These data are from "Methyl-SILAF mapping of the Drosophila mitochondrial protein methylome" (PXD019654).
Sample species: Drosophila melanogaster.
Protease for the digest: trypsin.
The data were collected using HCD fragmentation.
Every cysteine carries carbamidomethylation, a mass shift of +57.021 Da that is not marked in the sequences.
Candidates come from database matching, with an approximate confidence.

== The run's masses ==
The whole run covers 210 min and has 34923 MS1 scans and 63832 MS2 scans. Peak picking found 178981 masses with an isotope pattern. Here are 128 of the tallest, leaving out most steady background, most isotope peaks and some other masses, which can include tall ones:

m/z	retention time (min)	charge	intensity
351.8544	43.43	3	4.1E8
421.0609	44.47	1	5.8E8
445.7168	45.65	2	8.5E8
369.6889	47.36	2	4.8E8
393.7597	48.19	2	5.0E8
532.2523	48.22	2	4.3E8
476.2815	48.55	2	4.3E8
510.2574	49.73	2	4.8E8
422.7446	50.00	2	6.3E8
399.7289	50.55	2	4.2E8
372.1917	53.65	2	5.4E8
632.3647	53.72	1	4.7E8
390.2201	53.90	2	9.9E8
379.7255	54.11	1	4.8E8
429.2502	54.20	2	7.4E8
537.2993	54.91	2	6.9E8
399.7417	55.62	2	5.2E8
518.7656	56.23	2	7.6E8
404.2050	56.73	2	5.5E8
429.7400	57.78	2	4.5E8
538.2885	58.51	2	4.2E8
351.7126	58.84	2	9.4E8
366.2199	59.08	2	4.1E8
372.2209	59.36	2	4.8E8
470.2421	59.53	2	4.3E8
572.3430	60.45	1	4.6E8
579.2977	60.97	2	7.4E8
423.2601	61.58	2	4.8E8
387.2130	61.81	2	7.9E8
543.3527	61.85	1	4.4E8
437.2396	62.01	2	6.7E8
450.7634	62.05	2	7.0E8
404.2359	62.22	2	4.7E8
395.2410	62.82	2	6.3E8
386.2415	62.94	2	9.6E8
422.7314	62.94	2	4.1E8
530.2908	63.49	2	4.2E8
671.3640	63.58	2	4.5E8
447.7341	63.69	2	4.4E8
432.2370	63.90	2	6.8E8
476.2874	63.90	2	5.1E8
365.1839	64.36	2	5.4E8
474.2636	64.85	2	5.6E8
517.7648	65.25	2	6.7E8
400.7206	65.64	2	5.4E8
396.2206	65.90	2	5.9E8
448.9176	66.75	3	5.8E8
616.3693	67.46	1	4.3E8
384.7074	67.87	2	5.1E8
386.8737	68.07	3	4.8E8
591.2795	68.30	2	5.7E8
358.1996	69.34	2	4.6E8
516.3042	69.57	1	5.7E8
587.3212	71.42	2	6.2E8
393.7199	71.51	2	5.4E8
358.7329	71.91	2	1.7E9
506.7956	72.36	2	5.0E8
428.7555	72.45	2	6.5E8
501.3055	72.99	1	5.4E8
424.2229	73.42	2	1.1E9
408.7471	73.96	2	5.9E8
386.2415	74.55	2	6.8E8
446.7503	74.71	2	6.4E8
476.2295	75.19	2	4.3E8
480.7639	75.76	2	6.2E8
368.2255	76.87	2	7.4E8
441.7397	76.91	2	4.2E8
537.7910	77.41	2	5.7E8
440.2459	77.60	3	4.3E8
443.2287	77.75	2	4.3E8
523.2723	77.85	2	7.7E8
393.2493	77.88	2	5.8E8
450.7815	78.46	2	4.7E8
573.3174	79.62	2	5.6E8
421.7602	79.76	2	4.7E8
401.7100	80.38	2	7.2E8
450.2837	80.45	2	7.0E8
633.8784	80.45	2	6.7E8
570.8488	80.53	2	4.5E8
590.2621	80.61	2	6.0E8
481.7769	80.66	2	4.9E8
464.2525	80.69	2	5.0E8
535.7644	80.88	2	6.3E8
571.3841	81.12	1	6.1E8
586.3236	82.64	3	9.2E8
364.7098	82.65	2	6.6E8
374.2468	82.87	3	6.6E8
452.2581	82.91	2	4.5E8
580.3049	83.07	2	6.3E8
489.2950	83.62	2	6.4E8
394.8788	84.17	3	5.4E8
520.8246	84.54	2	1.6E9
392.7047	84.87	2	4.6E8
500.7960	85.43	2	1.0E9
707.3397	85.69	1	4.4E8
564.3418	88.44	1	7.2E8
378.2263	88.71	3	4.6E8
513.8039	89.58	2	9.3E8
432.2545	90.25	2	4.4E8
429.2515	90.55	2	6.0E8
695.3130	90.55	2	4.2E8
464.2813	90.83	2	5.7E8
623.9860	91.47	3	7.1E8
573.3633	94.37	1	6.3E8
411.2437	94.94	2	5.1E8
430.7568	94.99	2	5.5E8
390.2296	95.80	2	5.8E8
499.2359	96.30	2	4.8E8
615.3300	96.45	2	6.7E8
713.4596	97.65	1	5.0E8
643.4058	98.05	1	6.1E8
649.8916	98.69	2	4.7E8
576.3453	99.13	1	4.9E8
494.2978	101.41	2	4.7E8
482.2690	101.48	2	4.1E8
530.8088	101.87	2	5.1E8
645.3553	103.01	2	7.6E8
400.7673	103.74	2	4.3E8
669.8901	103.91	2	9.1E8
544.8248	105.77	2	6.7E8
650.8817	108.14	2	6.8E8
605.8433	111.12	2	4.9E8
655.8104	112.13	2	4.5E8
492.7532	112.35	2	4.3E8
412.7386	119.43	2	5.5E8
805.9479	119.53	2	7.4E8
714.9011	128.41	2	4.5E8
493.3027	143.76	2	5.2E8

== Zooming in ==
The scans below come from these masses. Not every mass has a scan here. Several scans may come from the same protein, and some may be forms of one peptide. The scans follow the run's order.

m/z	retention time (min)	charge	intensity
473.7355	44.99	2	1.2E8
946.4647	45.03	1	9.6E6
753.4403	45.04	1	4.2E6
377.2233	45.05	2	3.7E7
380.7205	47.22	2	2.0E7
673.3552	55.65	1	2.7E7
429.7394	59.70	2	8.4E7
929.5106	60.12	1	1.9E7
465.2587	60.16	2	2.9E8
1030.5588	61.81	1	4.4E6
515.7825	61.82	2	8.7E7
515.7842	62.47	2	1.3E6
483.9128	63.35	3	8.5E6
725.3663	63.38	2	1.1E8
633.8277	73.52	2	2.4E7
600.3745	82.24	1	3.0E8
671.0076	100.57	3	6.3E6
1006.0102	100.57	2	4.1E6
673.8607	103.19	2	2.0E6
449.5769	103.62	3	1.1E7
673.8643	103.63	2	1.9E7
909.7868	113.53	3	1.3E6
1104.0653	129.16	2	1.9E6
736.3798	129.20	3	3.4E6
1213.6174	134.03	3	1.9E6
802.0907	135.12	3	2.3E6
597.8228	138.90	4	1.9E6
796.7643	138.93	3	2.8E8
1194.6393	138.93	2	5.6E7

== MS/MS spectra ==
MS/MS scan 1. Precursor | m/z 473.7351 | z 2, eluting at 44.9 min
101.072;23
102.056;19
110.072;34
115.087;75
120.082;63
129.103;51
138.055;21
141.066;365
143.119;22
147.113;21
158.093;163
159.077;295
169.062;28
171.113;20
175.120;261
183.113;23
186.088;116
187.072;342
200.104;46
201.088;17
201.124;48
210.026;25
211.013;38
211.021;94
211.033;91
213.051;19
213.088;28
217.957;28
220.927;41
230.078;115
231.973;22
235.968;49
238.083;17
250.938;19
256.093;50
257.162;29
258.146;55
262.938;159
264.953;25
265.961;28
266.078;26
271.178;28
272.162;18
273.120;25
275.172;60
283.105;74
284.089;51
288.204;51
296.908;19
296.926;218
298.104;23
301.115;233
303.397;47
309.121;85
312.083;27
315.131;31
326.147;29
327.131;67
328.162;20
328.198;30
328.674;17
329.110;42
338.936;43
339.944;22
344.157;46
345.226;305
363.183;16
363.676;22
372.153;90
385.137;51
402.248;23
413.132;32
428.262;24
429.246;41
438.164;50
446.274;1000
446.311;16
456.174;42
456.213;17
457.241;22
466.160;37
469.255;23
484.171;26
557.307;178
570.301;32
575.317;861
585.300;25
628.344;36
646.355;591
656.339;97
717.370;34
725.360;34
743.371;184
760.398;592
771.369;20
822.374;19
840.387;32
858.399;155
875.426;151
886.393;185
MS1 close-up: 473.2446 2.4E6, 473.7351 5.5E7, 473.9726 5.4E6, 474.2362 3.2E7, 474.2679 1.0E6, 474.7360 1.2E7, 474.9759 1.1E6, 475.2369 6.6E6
Peak labels: [(175.12, "y1 +R"), (288.20, "y2 +L"), (345.23, "y3 +G"), (446.27, "y4 +T"), (575.32, "y5 +E"), (646.36, "y6 +A"), (760.40, "y7 +N"), (875.43, "y8 +D"), (187.07, "b2 +AD"), (301.12, "b3 +N"), (372.15, "b4 +A"), (158.09, "y1-NH3"), (271.18, "y2-NH3"), (328.20, "y3-NH3"), (428.26, "y4-H2O"), (429.25, "y4-NH3"), (557.31, "y5-H2O"), (628.34, "y6-H2O"), (743.37, "y7-NH3"), (858.40, "y8-NH3"), (169.06, "b2-H2O"), (283.11, "b3-H2O"), (284.09, "b3-NH3"), (484.17, "b5-NH3"), (159.08, "a2"), (273.12, "a3"), (344.16, "a4"), (143.12, "internal GL-CO"), (171.11, "internal GL"), (186.09, "internal NA"), (201.09, "internal AE"), (230.08, "internal DN"), (272.16, "internal TGL"), (315.13, "internal NAE"), (102.06, "imm E")]
Proposed peptides:
1) ADNAETGLR, probability 0.99
From: AT02348p (UQCR-C2, Q9VV75)

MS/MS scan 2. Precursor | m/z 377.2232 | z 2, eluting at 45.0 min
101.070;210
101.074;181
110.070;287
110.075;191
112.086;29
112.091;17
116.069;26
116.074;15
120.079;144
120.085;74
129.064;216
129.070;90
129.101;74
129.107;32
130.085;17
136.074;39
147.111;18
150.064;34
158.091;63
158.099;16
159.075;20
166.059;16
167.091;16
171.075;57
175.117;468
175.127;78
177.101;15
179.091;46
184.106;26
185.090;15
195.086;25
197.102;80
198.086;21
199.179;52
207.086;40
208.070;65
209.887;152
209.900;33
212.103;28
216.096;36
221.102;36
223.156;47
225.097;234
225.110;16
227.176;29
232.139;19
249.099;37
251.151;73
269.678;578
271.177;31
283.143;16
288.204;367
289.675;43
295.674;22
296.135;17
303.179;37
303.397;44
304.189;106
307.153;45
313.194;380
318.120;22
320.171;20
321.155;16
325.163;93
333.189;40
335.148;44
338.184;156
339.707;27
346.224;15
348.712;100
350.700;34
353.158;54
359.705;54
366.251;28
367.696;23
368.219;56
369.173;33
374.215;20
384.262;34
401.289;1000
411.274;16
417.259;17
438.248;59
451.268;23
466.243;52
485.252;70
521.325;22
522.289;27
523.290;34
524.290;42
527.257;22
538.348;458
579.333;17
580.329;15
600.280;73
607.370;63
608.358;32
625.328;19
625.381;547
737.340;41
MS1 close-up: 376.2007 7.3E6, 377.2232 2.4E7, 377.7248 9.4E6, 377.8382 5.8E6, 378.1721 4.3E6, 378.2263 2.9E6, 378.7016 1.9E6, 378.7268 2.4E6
Peak labels: [(175.12, "y1 +R"), (288.20, "y2 +L"), (401.29, "y3 +L"), (538.35, "y4 +H"), (269.68, "y4++"), (625.38, "y5 +S"), (313.19, "y5++"), (348.71, "y6++ +A"), (129.06, "b2 +GA"), (216.10, "b3 +S"), (353.16, "b4 +H"), (466.24, "b5 +L"), (158.09, "y1-NH3"), (271.18, "y2-NH3"), (384.26, "y3-NH3"), (521.33, "y4-NH3"), (607.37, "y5-H2O"), (608.36, "y5-NH3"), (304.19, "y5-H2O++"), (339.71, "y6-H2O++"), (198.09, "b3-H2O"), (335.15, "b4-H2O"), (101.07, "a2"), (325.16, "a4"), (438.25, "a5"), (368.22, "prec-H2O++"), (207.09, "internal SH-H2O"), (223.16, "internal HL-CO"), (225.10, "internal SH"), (227.18, "internal LL"), (251.15, "internal HL"), (296.14, "internal ASH"), (320.17, "internal SHL-H2O"), (338.18, "internal SHL"), (451.27, "internal SHLL"), (110.07, "imm H")]
Proposed peptides:
1) GASHLLR, probability 0.99
From: AT02348p (UQCR-C2, Q9VV75)

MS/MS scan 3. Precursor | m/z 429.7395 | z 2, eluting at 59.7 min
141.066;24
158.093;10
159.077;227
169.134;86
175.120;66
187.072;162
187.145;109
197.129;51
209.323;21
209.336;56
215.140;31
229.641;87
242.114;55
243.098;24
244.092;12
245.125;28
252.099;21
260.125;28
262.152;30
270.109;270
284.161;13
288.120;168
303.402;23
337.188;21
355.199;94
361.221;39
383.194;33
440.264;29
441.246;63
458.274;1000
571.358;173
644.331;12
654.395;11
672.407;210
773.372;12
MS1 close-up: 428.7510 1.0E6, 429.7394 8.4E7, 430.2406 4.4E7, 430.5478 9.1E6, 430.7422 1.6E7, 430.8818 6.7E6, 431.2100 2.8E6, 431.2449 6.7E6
Peak labels: [(175.12, "y1 +R"), (262.15, "y2 +S"), (361.22, "y3 +V"), (458.27, "y4 +P"), (229.64, "y4++"), (571.36, "y5 +L"), (672.41, "y6 +T"), (187.07, "b2 +DA"), (288.12, "b3 +T"), (158.09, "y1-NH3"), (245.13, "y2-NH3"), (440.26, "y4-H2O"), (441.25, "y4-NH3"), (654.40, "y6-H2O"), (270.11, "b3-H2O"), (383.19, "b4-H2O"), (159.08, "a2"), (260.13, "a3"), (169.13, "internal PV-CO"), (187.15, "internal TL-CO"), (197.13, "internal PV"), (215.14, "internal TL"), (284.16, "internal PVS")]
Proposed peptides:
1) DATLPVSR, probability 0.99
From: AT02348p (UQCR-C2, Q9VV75)

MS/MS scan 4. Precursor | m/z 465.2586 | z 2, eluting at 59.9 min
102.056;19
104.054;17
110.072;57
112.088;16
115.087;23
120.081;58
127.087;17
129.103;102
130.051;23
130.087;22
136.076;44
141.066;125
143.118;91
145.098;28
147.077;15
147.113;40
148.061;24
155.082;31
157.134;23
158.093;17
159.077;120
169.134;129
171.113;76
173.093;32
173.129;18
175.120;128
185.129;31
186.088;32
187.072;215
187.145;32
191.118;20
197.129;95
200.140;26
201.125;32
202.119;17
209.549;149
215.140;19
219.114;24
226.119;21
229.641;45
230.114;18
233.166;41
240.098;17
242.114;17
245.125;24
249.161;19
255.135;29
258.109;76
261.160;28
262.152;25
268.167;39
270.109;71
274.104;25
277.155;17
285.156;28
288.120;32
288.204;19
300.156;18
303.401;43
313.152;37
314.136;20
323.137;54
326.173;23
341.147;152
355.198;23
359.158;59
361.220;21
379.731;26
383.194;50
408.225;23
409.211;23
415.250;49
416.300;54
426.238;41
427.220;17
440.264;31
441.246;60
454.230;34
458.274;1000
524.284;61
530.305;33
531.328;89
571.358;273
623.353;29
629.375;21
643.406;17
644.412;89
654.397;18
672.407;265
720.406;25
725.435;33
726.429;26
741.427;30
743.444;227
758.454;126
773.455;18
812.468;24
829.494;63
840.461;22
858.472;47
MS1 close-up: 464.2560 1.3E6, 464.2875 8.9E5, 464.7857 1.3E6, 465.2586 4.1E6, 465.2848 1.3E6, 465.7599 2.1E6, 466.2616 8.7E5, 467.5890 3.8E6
Relative to scan 3, this peptide measures about 71.04 Da heavier. Recurring here: that scan's y1, y2, y3, y4, y4++, y5 and y6. Shifted by that mass: that scan's b2 to 258.11 (b3 here), b3 to 359.16 (b4 here).
Peak labels: [(175.12, "y1 +R"), (262.15, "y2 +S"), (361.22, "y3 +V"), (458.27, "y4 +P"), (229.64, "y4++"), (571.36, "y5 +L"), (672.41, "y6 +T"), (743.44, "y7 +A"), (858.47, "y8 +D"), (187.07, "b2 +AD"), (258.11, "b3 +A"), (359.16, "b4 +T"), (158.09, "y1-NH3"), (245.13, "y2-NH3"), (440.26, "y4-H2O"), (441.25, "y4-NH3"), (654.40, "y6-H2O"), (725.44, "y7-H2O"), (840.46, "y8-H2O"), (240.10, "b3-H2O"), (341.15, "b4-H2O"), (454.23, "b5-H2O"), (159.08, "a2"), (230.11, "a3"), (145.10, "internal AT-CO"), (155.08, "internal AT-H2O"), (169.13, "internal PV-CO"), (173.09, "internal AT"), (187.15, "internal TL-CO"), (197.13, "internal PV"), (215.14, "internal TL"), (270.11, "internal DAT-H2O"), (288.12, "internal DAT"), (112.09, "imm R-NH3")]
Proposed peptides:
1) ADATLPVSR, probability 0.99
From: AT02348p (UQCR-C2, Q9VV75)

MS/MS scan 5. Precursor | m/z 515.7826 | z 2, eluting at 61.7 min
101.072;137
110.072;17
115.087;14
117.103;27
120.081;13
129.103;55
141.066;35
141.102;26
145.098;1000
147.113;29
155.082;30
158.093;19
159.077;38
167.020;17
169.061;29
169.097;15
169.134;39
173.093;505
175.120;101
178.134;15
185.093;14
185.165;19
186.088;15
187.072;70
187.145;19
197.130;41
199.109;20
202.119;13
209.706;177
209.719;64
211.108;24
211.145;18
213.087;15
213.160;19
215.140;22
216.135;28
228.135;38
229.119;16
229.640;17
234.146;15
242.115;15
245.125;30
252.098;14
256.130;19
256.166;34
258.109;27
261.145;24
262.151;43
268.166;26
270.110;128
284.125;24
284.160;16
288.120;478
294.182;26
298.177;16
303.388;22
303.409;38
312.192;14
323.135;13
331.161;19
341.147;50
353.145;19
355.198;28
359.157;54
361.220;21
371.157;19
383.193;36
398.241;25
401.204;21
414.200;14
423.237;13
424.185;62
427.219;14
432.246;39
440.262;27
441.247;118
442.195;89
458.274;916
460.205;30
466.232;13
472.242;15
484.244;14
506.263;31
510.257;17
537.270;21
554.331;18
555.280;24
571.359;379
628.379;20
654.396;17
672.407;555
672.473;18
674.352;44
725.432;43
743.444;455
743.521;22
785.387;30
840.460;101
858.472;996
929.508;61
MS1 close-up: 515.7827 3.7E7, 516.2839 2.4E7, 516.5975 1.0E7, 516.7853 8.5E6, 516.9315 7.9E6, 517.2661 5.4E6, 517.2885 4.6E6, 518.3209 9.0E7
Compared with scan 4, this peptide measures about 101.05 Da heavier. The peaks in common include that scan's y1, y2, y3, y4, y5, y6, y7 and y8. Moved by the same mass: that scan's b2 to 288.12 (b3 here), b3 to 359.16 (b4 here), b4 to 460.21 (b5 here).
Peak labels: [(175.12, "y1 +R"), (262.15, "y2 +S"), (361.22, "y3 +V"), (458.27, "y4 +P"), (571.36, "y5 +L"), (672.41, "y6 +T"), (743.44, "y7 +A"), (858.47, "y8 +D"), (929.51, "y9 +A"), (173.09, "b2 +TA"), (288.12, "b3 +D"), (359.16, "b4 +A"), (460.21, "b5 +T"), (158.09, "y1-NH3"), (245.13, "y2-NH3"), (440.26, "y4-H2O"), (441.25, "y4-NH3"), (554.33, "y5-NH3"), (654.40, "y6-H2O"), (725.43, "y7-H2O"), (840.46, "y8-H2O"), (155.08, "b2-H2O"), (270.11, "b3-H2O"), (341.15, "b4-H2O"), (442.20, "b5-H2O"), (555.28, "b6-H2O"), (145.10, "a2"), (331.16, "a4"), (159.08, "internal AD-CO"), (169.13, "internal PV-CO"), (187.07, "internal AD"), (187.15, "internal TL-CO"), (197.13, "internal PV"), (211.15, "internal LP"), (215.14, "internal TL"), (258.11, "internal ADA"), (284.16, "internal PVS"), (294.18, "internal TLP-H2O"), (312.19, "internal TLP"), (401.20, "internal DATL")]
Proposed peptides:
1) TADATLPVSR, probability 0.99
From: AT02348p (UQCR-C2, Q9VV75)

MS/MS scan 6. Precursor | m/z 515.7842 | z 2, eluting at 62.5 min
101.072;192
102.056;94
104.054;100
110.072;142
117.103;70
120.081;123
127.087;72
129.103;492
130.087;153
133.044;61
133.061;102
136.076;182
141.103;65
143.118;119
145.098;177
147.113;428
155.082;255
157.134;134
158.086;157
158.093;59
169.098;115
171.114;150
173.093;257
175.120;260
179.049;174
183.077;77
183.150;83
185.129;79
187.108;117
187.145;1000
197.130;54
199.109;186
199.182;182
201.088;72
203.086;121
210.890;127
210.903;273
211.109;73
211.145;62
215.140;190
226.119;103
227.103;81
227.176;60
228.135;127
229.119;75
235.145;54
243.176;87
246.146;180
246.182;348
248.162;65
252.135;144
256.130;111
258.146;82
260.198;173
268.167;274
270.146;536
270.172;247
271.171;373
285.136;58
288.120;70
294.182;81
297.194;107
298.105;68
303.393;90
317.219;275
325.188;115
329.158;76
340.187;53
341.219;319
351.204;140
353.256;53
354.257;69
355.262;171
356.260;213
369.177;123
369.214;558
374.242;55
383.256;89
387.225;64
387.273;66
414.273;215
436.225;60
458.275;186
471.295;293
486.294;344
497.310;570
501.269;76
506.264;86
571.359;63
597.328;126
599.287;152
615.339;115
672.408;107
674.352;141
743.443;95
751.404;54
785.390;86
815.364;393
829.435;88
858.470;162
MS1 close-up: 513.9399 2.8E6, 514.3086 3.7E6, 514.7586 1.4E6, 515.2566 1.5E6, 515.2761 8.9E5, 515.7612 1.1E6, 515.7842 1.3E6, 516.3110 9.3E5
The same precursor as scan 5. The peaks in common include scan 5's b2, b3, y1, y4, y5, y6, y7 and y8.
Peak labels: [(175.12, "y1 +R"), (458.28, "y4 +PVS"), (571.36, "y5 +L"), (672.41, "y6 +T"), (743.44, "y7 +A"), (858.47, "y8 +D"), (173.09, "b2 +TA"), (288.12, "b3 +D"), (158.09, "y1-NH3"), (155.08, "b2-H2O"), (751.40, "b8-H2O"), (145.10, "a2")]
Proposed peptides:
1) TADATLPVSR, probability 0.90
From: AT02348p (UQCR-C2, Q9VV75)

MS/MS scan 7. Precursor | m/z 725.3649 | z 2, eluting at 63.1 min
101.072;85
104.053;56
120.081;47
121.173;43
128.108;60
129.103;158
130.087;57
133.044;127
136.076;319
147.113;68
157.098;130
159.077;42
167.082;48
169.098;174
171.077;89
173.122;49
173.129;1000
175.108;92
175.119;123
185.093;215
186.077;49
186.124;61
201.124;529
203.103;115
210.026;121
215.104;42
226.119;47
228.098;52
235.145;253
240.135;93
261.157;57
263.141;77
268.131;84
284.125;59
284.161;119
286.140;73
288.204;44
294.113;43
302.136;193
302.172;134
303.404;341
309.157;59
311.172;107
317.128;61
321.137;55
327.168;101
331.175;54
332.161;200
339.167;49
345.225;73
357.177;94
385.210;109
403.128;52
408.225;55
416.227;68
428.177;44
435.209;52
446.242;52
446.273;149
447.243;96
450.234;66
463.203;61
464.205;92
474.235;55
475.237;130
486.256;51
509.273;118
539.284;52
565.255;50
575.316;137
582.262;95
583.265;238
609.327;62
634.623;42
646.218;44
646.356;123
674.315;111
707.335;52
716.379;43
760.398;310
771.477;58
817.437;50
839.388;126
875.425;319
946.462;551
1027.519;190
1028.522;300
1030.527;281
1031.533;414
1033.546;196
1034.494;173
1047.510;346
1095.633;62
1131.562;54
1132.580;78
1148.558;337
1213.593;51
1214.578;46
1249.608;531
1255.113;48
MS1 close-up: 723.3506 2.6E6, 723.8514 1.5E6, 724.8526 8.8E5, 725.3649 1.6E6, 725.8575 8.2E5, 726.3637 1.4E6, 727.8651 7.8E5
Relative to scan 1, this peptide measures about 503.26 Da heavier. The peaks in common include that scan's y1, y2, y3, y4, y5, y6 and y7.
Peak labels: [(175.12, "y1 +R"), (288.20, "y2 +L"), (345.23, "y3 +G"), (446.27, "y4 +T"), (575.32, "y5 +E"), (646.36, "y6 +A"), (760.40, "y7 +N"), (946.46, "y9 +AD"), (1047.51, "y10 +T"), (1148.56, "y11 +T"), (1249.61, "y12 +T"), (201.12, "b2 +TV"), (302.17, "b3 +T"), (284.16, "b3-H2O"), (385.21, "b4-H2O"), (486.26, "b5-H2O"), (173.13, "a2"), (284.13, "internal AET-H2O"), (302.14, "internal AET")]
Proposed peptides:
1) TVTTTADNAETGLR, probability 0.99
From: AT02348p (UQCR-C2, Q9VV75)

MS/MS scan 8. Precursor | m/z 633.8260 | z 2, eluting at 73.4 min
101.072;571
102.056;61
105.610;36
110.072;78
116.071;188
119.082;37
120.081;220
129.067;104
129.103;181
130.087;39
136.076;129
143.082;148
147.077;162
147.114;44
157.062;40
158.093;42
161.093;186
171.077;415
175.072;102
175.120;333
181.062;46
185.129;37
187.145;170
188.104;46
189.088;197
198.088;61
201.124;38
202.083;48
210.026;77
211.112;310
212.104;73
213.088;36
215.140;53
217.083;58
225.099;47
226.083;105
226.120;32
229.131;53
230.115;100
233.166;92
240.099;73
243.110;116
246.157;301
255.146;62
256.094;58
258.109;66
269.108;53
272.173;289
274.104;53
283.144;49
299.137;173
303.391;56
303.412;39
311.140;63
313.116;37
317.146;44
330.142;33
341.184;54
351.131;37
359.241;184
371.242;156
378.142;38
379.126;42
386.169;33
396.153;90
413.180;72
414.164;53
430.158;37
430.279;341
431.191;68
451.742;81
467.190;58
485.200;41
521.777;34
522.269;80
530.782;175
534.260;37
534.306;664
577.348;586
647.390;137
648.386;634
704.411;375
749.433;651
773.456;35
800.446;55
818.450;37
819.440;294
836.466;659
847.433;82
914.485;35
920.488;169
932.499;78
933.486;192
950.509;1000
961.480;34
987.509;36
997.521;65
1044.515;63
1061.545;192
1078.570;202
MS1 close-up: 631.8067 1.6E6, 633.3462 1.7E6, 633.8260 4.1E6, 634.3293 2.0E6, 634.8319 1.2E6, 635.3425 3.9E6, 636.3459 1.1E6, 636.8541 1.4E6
Peak labels: [(175.12, "y1 +R"), (246.16, "y2 +A"), (359.24, "y3 +I"), (430.28, "y4 +A"), (577.35, "y5 +F"), (648.39, "y6 +A"), (749.43, "y7 +T"), (836.47, "y8 +S"), (950.51, "y9 +N"), (1078.57, "y10 +Q"), (189.09, "b2 +ST"), (317.15, "b3 +Q"), (431.19, "b4 +N"), (158.09, "y1-NH3"), (229.13, "y2-NH3"), (818.45, "y8-H2O"), (819.44, "y8-NH3"), (932.50, "y9-H2O"), (933.49, "y9-NH3"), (1061.55, "y10-NH3"), (530.78, "y10-H2O++"), (171.08, "b2-H2O"), (299.14, "b3-H2O"), (413.18, "b4-H2O"), (414.16, "b4-NH3"), (161.09, "a2"), (185.13, "internal AI"), (202.08, "internal NS"), (212.10, "internal TQ-H2O"), (230.12, "internal TQ"), (243.11, "internal QN"), (330.14, "internal QNS"), (101.07, "imm Q"), (120.08, "imm F")]
Proposed peptides:
1) STQNSTAFAIAR, probability 0.99
From: AT02348p (UQCR-C2, Q9VV75)

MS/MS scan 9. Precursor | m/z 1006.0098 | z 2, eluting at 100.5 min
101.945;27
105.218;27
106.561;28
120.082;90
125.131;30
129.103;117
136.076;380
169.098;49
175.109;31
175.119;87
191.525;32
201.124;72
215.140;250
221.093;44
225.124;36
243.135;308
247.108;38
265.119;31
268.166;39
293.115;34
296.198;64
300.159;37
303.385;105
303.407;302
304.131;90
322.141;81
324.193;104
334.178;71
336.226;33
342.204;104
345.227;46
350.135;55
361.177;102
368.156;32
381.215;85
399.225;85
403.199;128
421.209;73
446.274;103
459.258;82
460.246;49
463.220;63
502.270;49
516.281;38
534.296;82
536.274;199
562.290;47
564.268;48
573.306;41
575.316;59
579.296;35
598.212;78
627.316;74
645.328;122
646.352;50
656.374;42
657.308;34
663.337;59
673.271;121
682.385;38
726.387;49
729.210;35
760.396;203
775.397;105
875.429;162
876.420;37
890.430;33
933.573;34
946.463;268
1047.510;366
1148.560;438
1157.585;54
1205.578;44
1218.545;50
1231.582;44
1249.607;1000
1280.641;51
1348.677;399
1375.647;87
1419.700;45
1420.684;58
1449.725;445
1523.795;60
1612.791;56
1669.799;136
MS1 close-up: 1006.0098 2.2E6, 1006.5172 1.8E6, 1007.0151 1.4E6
Against scan 7, this peptide measures about 561.29 Da heavier. The peaks in common include scan 7's y4, y5, y6, y7, y9, y10, y11 and y12.
Peak labels: [(175.12, "y1 +R"), (345.23, "y3 +GL"), (446.27, "y4 +T"), (575.32, "y5 +E"), (646.35, "y6 +A"), (760.40, "y7 +N"), (875.43, "y8 +D"), (946.46, "y9 +A"), (1047.51, "y10 +T"), (1148.56, "y11 +T"), (1249.61, "y12 +T"), (1348.68, "y13 +V"), (1449.73, "y14 +T"), (1612.79, "y15 +Y"), (1669.80, "y16 +G"), (243.14, "b2 +EL"), (342.20, "b3 +V"), (399.23, "b4 +G"), (562.29, "b5 +Y"), (663.34, "b6 +T"), (225.12, "b2-H2O"), (324.19, "b3-H2O"), (381.22, "b4-H2O"), (645.33, "b6-H2O"), (215.14, "a2"), (534.30, "a5"), (201.12, "internal TV"), (221.09, "internal GY"), (247.11, "internal YT-H2O"), (265.12, "internal YT"), (304.13, "internal GYT-H2O"), (322.14, "internal GYT"), (421.21, "internal VGYT"), (136.08, "imm Y")]
Proposed peptides:
1) ELVGYTVTTTADNAETGLR, probability 0.99
From: AT02348p (UQCR-C2, Q9VV75)

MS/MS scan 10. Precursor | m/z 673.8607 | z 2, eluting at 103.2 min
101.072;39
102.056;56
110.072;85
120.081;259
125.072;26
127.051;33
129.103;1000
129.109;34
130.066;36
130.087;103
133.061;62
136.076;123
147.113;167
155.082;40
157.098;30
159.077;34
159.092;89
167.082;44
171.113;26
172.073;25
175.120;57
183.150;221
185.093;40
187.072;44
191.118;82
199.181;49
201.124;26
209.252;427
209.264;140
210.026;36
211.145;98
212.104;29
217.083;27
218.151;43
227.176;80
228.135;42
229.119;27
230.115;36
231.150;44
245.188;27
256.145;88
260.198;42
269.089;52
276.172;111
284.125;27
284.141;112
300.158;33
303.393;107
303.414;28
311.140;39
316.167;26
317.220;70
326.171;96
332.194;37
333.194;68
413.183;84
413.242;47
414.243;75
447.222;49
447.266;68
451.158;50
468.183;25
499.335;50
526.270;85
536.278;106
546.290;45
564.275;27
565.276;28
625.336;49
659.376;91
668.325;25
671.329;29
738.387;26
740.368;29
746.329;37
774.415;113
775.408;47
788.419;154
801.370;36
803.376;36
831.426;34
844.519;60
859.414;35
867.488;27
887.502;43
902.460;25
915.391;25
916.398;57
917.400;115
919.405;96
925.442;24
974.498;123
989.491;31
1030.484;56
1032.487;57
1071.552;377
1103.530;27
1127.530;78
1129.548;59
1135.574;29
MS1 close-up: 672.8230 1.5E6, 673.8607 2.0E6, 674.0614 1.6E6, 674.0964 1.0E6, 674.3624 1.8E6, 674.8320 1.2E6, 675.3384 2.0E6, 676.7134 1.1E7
Peak labels: [(147.11, "y1 +K"), (218.15, "y2 +A"), (332.19, "y3 +N"), (447.22, "y4 +D"), (546.29, "y5 +V"), (659.38, "y6 +L"), (788.42, "y7 +E"), (974.50, "y8 +W"), (1071.55, "y9 +P"), (536.28, "y9++"), (276.17, "b2 +FK"), (129.10, "y1-H2O"), (130.09, "y1-NH3"), (201.12, "y2-NH3"), (413.18, "internal PWE"), (526.27, "internal PWEL"), (625.34, "internal PWELV"), (740.37, "internal PWELVD"), (102.06, "imm E"), (120.08, "imm F"), (159.09, "imm W")]
Proposed peptides:
1) FKPWELVDNAK, probability 0.99
From: AT02348p (UQCR-C2, Q9VV75)

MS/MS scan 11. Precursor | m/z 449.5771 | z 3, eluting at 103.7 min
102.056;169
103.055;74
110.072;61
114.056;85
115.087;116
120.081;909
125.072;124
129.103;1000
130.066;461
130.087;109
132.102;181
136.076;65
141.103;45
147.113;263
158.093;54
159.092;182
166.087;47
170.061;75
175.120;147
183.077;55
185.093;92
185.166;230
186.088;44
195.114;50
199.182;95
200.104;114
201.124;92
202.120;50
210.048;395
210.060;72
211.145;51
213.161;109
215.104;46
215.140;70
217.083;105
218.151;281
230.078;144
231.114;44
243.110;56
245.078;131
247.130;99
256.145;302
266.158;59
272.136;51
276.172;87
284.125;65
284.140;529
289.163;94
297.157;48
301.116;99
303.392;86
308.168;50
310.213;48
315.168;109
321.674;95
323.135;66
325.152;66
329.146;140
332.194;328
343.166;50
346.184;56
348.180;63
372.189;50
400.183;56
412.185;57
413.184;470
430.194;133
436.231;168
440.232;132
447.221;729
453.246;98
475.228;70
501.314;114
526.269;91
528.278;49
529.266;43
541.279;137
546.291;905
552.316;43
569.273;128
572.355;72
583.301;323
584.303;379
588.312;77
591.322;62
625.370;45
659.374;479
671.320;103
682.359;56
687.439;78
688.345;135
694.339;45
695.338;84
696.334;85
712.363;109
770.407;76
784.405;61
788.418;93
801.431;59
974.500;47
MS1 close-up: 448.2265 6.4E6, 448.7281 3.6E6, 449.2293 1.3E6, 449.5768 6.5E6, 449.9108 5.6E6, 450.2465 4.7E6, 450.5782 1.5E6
The same neutral mass as scan 10, in a different charge state and at about the same time. Shared peaks include scan 10's y1, y2, y3, y4, y5, y6, y7 and y8.
Peak labels: [(147.11, "y1 +K"), (218.15, "y2 +A"), (332.19, "y3 +N"), (447.22, "y4 +D"), (546.29, "y5 +V"), (659.37, "y6 +L"), (788.42, "y7 +E"), (974.50, "y8 +W"), (276.17, "b2 +FK"), (688.35, "b5 +PWE"), (801.43, "b6 +L"), (129.10, "y1-H2O"), (130.09, "y1-NH3"), (201.12, "y2-NH3"), (315.17, "y3-NH3"), (430.19, "y4-NH3"), (528.28, "y5-H2O"), (529.27, "y5-NH3"), (321.67, "y6-NH3++"), (770.41, "y7-H2O"), (591.32, "y10-H2O++"), (671.32, "b5-NH3"), (784.41, "b6-NH3"), (301.12, "internal DNA"), (329.15, "internal VDN"), (400.18, "internal VDNA"), (413.18, "internal PWE"), (526.27, "internal PWEL"), (541.28, "internal KPWE"), (102.06, "imm E"), (120.08, "imm F"), (159.09, "imm W")]
Proposed peptides:
1) FKPWELVDNAK, probability 0.99
From: AT02348p (UQCR-C2, Q9VV75)

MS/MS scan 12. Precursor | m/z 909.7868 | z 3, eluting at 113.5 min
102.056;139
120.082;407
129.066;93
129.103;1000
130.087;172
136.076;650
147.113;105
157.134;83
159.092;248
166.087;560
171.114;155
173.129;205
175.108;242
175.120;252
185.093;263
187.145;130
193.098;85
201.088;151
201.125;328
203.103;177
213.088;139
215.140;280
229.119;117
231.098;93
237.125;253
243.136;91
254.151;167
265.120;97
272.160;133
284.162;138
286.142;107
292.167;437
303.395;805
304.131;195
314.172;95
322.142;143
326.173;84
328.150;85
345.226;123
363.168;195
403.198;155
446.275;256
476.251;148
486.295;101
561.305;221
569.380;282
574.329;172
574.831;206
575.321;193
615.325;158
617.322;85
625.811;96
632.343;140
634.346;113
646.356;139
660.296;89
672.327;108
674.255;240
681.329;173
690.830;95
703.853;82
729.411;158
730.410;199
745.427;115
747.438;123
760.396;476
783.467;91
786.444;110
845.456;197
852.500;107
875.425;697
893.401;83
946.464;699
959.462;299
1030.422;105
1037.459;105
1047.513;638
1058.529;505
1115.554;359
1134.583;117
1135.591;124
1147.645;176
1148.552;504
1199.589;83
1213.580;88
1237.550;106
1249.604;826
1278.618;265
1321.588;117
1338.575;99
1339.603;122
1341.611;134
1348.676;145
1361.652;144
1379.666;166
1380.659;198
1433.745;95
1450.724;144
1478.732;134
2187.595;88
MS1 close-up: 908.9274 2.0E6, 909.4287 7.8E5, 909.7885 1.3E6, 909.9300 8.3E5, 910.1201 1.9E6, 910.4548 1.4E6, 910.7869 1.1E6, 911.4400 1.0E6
Against scan 9, this peptide measures about 716.33 Da heavier. The peaks in common include that scan's y6, y7, y8, y9, y10, y11, y12 and y13. Shifted by that mass: scan 9's b2 to 959.46 (b8 here), b3 to 1058.53 (b9 here), b4 to 1115.55 (b10 here), b5 to 1278.62 (b11 here), b6 to 1379.67 (b12 here).
Peak labels: [(175.12, "y1 +R"), (345.23, "y3 +GL"), (446.28, "y4 +T"), (575.32, "y5 +E"), (646.36, "y6 +A"), (760.40, "y7 +N"), (875.43, "y8 +D"), (946.46, "y9 +A"), (1047.51, "y10 +T"), (1148.55, "y11 +T"), (1249.60, "y12 +T"), (1348.68, "y13 +V"), (203.10, "b2 +TT"), (959.46, "b8"), (1058.53, "b9 +V"), (1115.55, "b10 +G"), (1278.62, "b11 +Y"), (1379.67, "b12 +T"), (1478.73, "b13 +V"), (185.09, "b2-H2O"), (1361.65, "b12-H2O"), (681.33, "b12-H2O++"), (175.11, "a2"), (171.11, "internal GL"), (173.13, "internal TV-CO"), (201.09, "internal AE"), (201.13, "internal TV"), (213.09, "internal ET-H2O"), (215.14, "internal EL-CO"), (231.10, "internal ET"), (237.13, "internal YT-CO"), (243.14, "internal EL"), (254.15, "internal TGL-H2O"), (265.12, "internal YT"), (272.16, "internal TGL"), (304.13, "internal GYT-H2O"), (322.14, "internal GYT"), (102.06, "imm E"), (136.08, "imm Y"), (159.09, "imm W"), (1380.66, "b12 isotope")]
Proposed peptides:
1) TTWGDRELVGYTVTTTADNAETGLR, probability 0.99
From: AT02348p (UQCR-C2, Q9VV75)

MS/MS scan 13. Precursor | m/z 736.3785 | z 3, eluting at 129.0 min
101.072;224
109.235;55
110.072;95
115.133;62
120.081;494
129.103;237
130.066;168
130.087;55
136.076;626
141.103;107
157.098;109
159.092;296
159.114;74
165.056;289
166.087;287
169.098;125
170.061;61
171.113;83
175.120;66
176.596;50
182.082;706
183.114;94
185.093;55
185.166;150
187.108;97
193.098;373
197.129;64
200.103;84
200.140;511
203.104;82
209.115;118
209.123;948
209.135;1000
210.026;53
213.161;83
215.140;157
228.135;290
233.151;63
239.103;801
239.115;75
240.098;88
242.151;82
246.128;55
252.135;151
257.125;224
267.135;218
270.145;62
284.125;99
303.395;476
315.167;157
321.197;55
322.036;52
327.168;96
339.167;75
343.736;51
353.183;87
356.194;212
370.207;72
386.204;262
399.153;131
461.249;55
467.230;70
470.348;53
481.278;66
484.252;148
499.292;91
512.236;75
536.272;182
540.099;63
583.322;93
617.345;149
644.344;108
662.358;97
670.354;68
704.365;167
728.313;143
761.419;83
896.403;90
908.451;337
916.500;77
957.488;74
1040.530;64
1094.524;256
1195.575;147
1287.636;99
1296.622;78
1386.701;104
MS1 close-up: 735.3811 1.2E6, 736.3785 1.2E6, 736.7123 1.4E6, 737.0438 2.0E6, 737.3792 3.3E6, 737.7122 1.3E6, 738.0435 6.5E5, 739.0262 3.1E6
Peak labels: [(182.08, "y1 +Y"), (239.10, "y2 +G"), (908.45, "y8"), (1094.52, "y9 +W"), (1195.58, "y10 +T"), (1296.62, "y11 +T"), (228.14, "b2 +NI"), (356.19, "b3 +Q"), (484.25, "b4 +Q"), (583.32, "b5 +V"), (339.17, "b3-NH3"), (467.23, "b4-NH3"), (200.14, "a2"), (315.17, "internal VGGT"), (370.21, "internal IQQ"), (101.07, "imm Q"), (136.08, "imm Y"), (159.09, "imm W")]
Proposed peptides:
1) NIQQVGGTLTTWGDRELVGY, probability 0.99
From: AT02348p (UQCR-C2, Q9VV75)

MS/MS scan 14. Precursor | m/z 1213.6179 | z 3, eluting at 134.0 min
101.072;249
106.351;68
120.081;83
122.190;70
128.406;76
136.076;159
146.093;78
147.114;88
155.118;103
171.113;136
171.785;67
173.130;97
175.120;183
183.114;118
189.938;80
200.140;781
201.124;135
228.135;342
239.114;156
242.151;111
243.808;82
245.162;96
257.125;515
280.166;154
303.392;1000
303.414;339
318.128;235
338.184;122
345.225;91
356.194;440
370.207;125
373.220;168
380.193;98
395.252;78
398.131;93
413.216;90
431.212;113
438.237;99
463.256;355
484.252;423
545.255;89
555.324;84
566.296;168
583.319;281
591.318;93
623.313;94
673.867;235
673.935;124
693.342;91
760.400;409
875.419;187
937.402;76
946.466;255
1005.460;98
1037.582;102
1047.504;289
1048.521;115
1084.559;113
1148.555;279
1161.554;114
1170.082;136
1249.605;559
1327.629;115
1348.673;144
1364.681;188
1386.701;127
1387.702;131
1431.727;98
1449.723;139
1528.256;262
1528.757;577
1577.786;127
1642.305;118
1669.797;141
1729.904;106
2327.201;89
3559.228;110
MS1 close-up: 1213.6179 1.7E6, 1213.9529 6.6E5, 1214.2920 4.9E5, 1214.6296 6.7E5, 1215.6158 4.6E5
Peak labels: [(175.12, "y1 +R"), (345.23, "y3 +GL"), (760.40, "y7"), (875.42, "y8 +D"), (946.47, "y9 +A"), (1047.50, "y10 +T"), (1148.56, "y11 +T"), (1249.61, "y12 +T"), (1348.67, "y13 +V"), (1449.72, "y14 +T"), (1669.80, "y16 +GY"), (1170.08, "y22++"), (1528.26, "y29++"), (1577.79, "y30++ +V"), (228.14, "b2 +NI"), (356.19, "b3 +Q"), (484.25, "b4 +Q"), (583.32, "b5 +V"), (1431.73, "y14-H2O"), (1161.55, "y22-NH3++"), (338.18, "b3-H2O"), (566.30, "b5-NH3"), (623.31, "b6-NH3"), (200.14, "a2"), (555.32, "a5"), (171.11, "internal GL"), (173.13, "internal TV-CO"), (183.11, "internal TV-H2O"), (201.12, "internal TV"), (242.15, "internal IQ"), (257.13, "internal QQ"), (370.21, "internal IQQ"), (413.22, "internal QQVG"), (101.07, "imm Q"), (136.08, "imm Y"), (1528.76, "y29++ isotope")]
Proposed peptides:
1) NIQQVGGTLTTWGDRELVGYTVTTTADNAETGLR isolated at M+1, probability 0.90
From: AT02348p (UQCR-C2, Q9VV75)

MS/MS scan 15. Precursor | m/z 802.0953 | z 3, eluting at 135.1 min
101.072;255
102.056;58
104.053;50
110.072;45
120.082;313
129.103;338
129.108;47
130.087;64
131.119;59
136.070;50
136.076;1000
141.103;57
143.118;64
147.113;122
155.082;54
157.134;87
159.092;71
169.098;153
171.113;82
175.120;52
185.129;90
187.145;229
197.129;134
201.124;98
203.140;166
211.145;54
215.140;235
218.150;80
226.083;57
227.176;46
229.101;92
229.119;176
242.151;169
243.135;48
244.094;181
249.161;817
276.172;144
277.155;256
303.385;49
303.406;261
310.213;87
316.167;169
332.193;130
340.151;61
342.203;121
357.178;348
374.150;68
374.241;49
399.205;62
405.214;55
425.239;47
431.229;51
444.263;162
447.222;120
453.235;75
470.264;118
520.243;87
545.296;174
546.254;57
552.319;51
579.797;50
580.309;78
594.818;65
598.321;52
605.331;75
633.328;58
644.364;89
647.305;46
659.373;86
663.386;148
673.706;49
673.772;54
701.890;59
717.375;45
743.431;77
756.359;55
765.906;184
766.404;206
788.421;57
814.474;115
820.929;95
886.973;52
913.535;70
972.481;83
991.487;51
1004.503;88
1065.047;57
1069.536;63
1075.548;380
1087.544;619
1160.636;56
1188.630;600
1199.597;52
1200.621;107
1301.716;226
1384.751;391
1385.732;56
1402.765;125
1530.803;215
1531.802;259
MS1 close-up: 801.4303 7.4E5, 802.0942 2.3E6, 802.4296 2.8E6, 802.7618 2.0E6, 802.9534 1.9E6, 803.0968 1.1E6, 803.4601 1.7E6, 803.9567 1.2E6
Compared with scan 11, the neutral mass is about 1057.55 Da heavier. Recurring here: scan 11's y1, y2, y3, y4, y6 and y7.
Peak labels: [(147.11, "y1 +K"), (218.15, "y2 +A"), (332.19, "y3 +N"), (447.22, "y4 +D"), (659.37, "y6 +LV"), (788.42, "y7 +E"), (1087.54, "y9 +PW[Oxidation]"), (717.38, "y12++ +AFK"), (1530.80, "y13 +P"), (765.91, "y13++"), (277.16, "b2 +YL"), (405.21, "b3 +Q"), (520.24, "b4 +D"), (633.33, "b5 +L"), (129.10, "y1-H2O"), (130.09, "y1-NH3"), (201.12, "y2-NH3"), (972.48, "y8-H2O"), (1069.54, "y9-H2O"), (820.93, "y14-H2O++"), (249.16, "a2"), (605.33, "a5"), (316.17, "internal PAF"), (342.20, "internal DLL"), (357.18, "internal LQD"), (444.26, "internal PAFK"), (470.26, "internal LQDL"), (756.36, "internal PW[Oxidation]ELVD"), (101.07, "imm Q"), (102.06, "imm E"), (120.08, "imm F"), (136.08, "imm Y"), (159.09, "imm W"), (766.40, "y13++ isotope"), (1531.80, "y13 isotope")]
Proposed peptides:
1) YLQDLLQPAFKPW[Oxidation]ELVDNAK, probability 0.75
From: AT02348p (UQCR-C2, Q9VV75), if the peptide is right

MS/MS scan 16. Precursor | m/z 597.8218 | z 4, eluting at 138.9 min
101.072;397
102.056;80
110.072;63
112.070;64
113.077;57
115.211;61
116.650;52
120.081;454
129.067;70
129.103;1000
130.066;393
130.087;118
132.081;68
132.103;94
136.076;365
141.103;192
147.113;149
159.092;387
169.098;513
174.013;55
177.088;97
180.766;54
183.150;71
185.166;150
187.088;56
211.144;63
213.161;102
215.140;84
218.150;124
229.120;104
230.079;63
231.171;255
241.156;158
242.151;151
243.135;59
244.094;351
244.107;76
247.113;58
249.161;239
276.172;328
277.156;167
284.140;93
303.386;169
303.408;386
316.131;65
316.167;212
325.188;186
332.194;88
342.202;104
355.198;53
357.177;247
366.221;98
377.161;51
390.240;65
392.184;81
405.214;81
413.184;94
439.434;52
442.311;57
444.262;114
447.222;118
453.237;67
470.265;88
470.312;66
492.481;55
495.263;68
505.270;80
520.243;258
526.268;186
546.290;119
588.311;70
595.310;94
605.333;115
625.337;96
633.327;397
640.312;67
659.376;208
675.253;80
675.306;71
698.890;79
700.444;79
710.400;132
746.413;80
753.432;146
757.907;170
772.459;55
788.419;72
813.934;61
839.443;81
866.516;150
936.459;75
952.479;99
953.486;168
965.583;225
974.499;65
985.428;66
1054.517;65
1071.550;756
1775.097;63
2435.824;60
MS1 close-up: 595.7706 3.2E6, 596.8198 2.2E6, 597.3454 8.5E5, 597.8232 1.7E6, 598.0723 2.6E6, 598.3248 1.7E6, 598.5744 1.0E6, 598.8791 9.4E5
Against scan 11, the neutral mass is about 1041.55 Da heavier. The peaks in common include that scan's y1, y2, y3, y4, y5, y6, y7 and y8.
Peak labels: [(147.11, "y1 +K"), (218.15, "y2 +A"), (332.19, "y3 +N"), (447.22, "y4 +D"), (546.29, "y5 +V"), (659.38, "y6 +L"), (788.42, "y7 +E"), (974.50, "y8 +W"), (1071.55, "y9 +P"), (757.91, "y13++"), (277.16, "b2 +YL"), (405.21, "b3 +Q"), (520.24, "b4 +D"), (633.33, "b5 +L"), (746.41, "b6 +L"), (129.10, "y1-H2O"), (130.09, "y1-NH3"), (1054.52, "y9-NH3"), (698.89, "b12-H2O++"), (249.16, "a2"), (605.33, "a5"), (316.17, "internal PAF"), (342.20, "internal DLL"), (357.18, "internal LQD"), (413.18, "internal PWE"), (444.26, "internal PAFK"), (470.27, "internal LQDL"), (526.27, "internal PWEL"), (625.34, "internal PWELV"), (101.07, "imm Q"), (102.06, "imm E"), (120.08, "imm F"), (136.08, "imm Y"), (159.09, "imm W")]
Proposed peptides:
1) YLQDLLQPAFKPWELVDNAK, probability 0.99
From: AT02348p (UQCR-C2, Q9VV75)

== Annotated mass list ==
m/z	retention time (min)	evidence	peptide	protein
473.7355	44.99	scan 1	ADNAETGLR	UQCR-C2
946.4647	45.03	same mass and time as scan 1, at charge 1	ADNAETGLR	UQCR-C2
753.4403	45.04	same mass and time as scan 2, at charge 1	GASHLLR	UQCR-C2
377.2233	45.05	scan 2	GASHLLR	UQCR-C2
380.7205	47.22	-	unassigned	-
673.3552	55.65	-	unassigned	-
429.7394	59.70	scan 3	DATLPVSR	UQCR-C2
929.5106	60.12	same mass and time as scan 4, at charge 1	ADATLPVSR	UQCR-C2
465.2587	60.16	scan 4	ADATLPVSR	UQCR-C2
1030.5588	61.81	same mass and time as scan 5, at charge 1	TADATLPVSR	UQCR-C2
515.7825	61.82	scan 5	TADATLPVSR	UQCR-C2
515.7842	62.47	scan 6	TADATLPVSR	UQCR-C2
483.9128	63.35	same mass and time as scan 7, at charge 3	TVTTTADNAETGLR	UQCR-C2
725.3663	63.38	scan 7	TVTTTADNAETGLR	UQCR-C2
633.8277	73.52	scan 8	STQNSTAFAIAR	UQCR-C2
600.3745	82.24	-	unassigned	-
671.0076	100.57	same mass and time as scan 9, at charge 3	ELVGYTVTTTADNAETGLR	UQCR-C2
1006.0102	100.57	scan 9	ELVGYTVTTTADNAETGLR	UQCR-C2
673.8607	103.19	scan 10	FKPWELVDNAK	UQCR-C2
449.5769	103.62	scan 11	FKPWELVDNAK	UQCR-C2
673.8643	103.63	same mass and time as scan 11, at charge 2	FKPWELVDNAK	UQCR-C2
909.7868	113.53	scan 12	TTWGDRELVGYTVTTTADNAETGLR	UQCR-C2
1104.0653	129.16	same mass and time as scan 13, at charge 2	NIQQVGGTLTTWGDRELVGY	UQCR-C2
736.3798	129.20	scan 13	NIQQVGGTLTTWGDRELVGY	UQCR-C2
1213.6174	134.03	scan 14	NIQQVGGTLTTWGDRELVGYTVTTTADNAETGLR isolated at M+1	UQCR-C2
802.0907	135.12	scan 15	YLQDLLQPAFKPW[Oxidation]ELVDNAK (uncertain)	UQCR-C2, if the peptide is right
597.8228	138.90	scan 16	YLQDLLQPAFKPWELVDNAK	UQCR-C2
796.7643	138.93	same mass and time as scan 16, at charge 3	YLQDLLQPAFKPWELVDNAK	UQCR-C2
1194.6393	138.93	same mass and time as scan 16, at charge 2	YLQDLLQPAFKPWELVDNAK	UQCR-C2

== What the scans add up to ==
- Scans 1, 2, 3, 4, 5, 6, 7, 8, 9, 10, 11, 12, 13, 14 and 16: 13 peptides of AT02348p (UQCR-C2, Q9VV75). These scans cover residues 45-54, 72-78 and 84-149 of its 440 residues. Scan 15 may belong here too.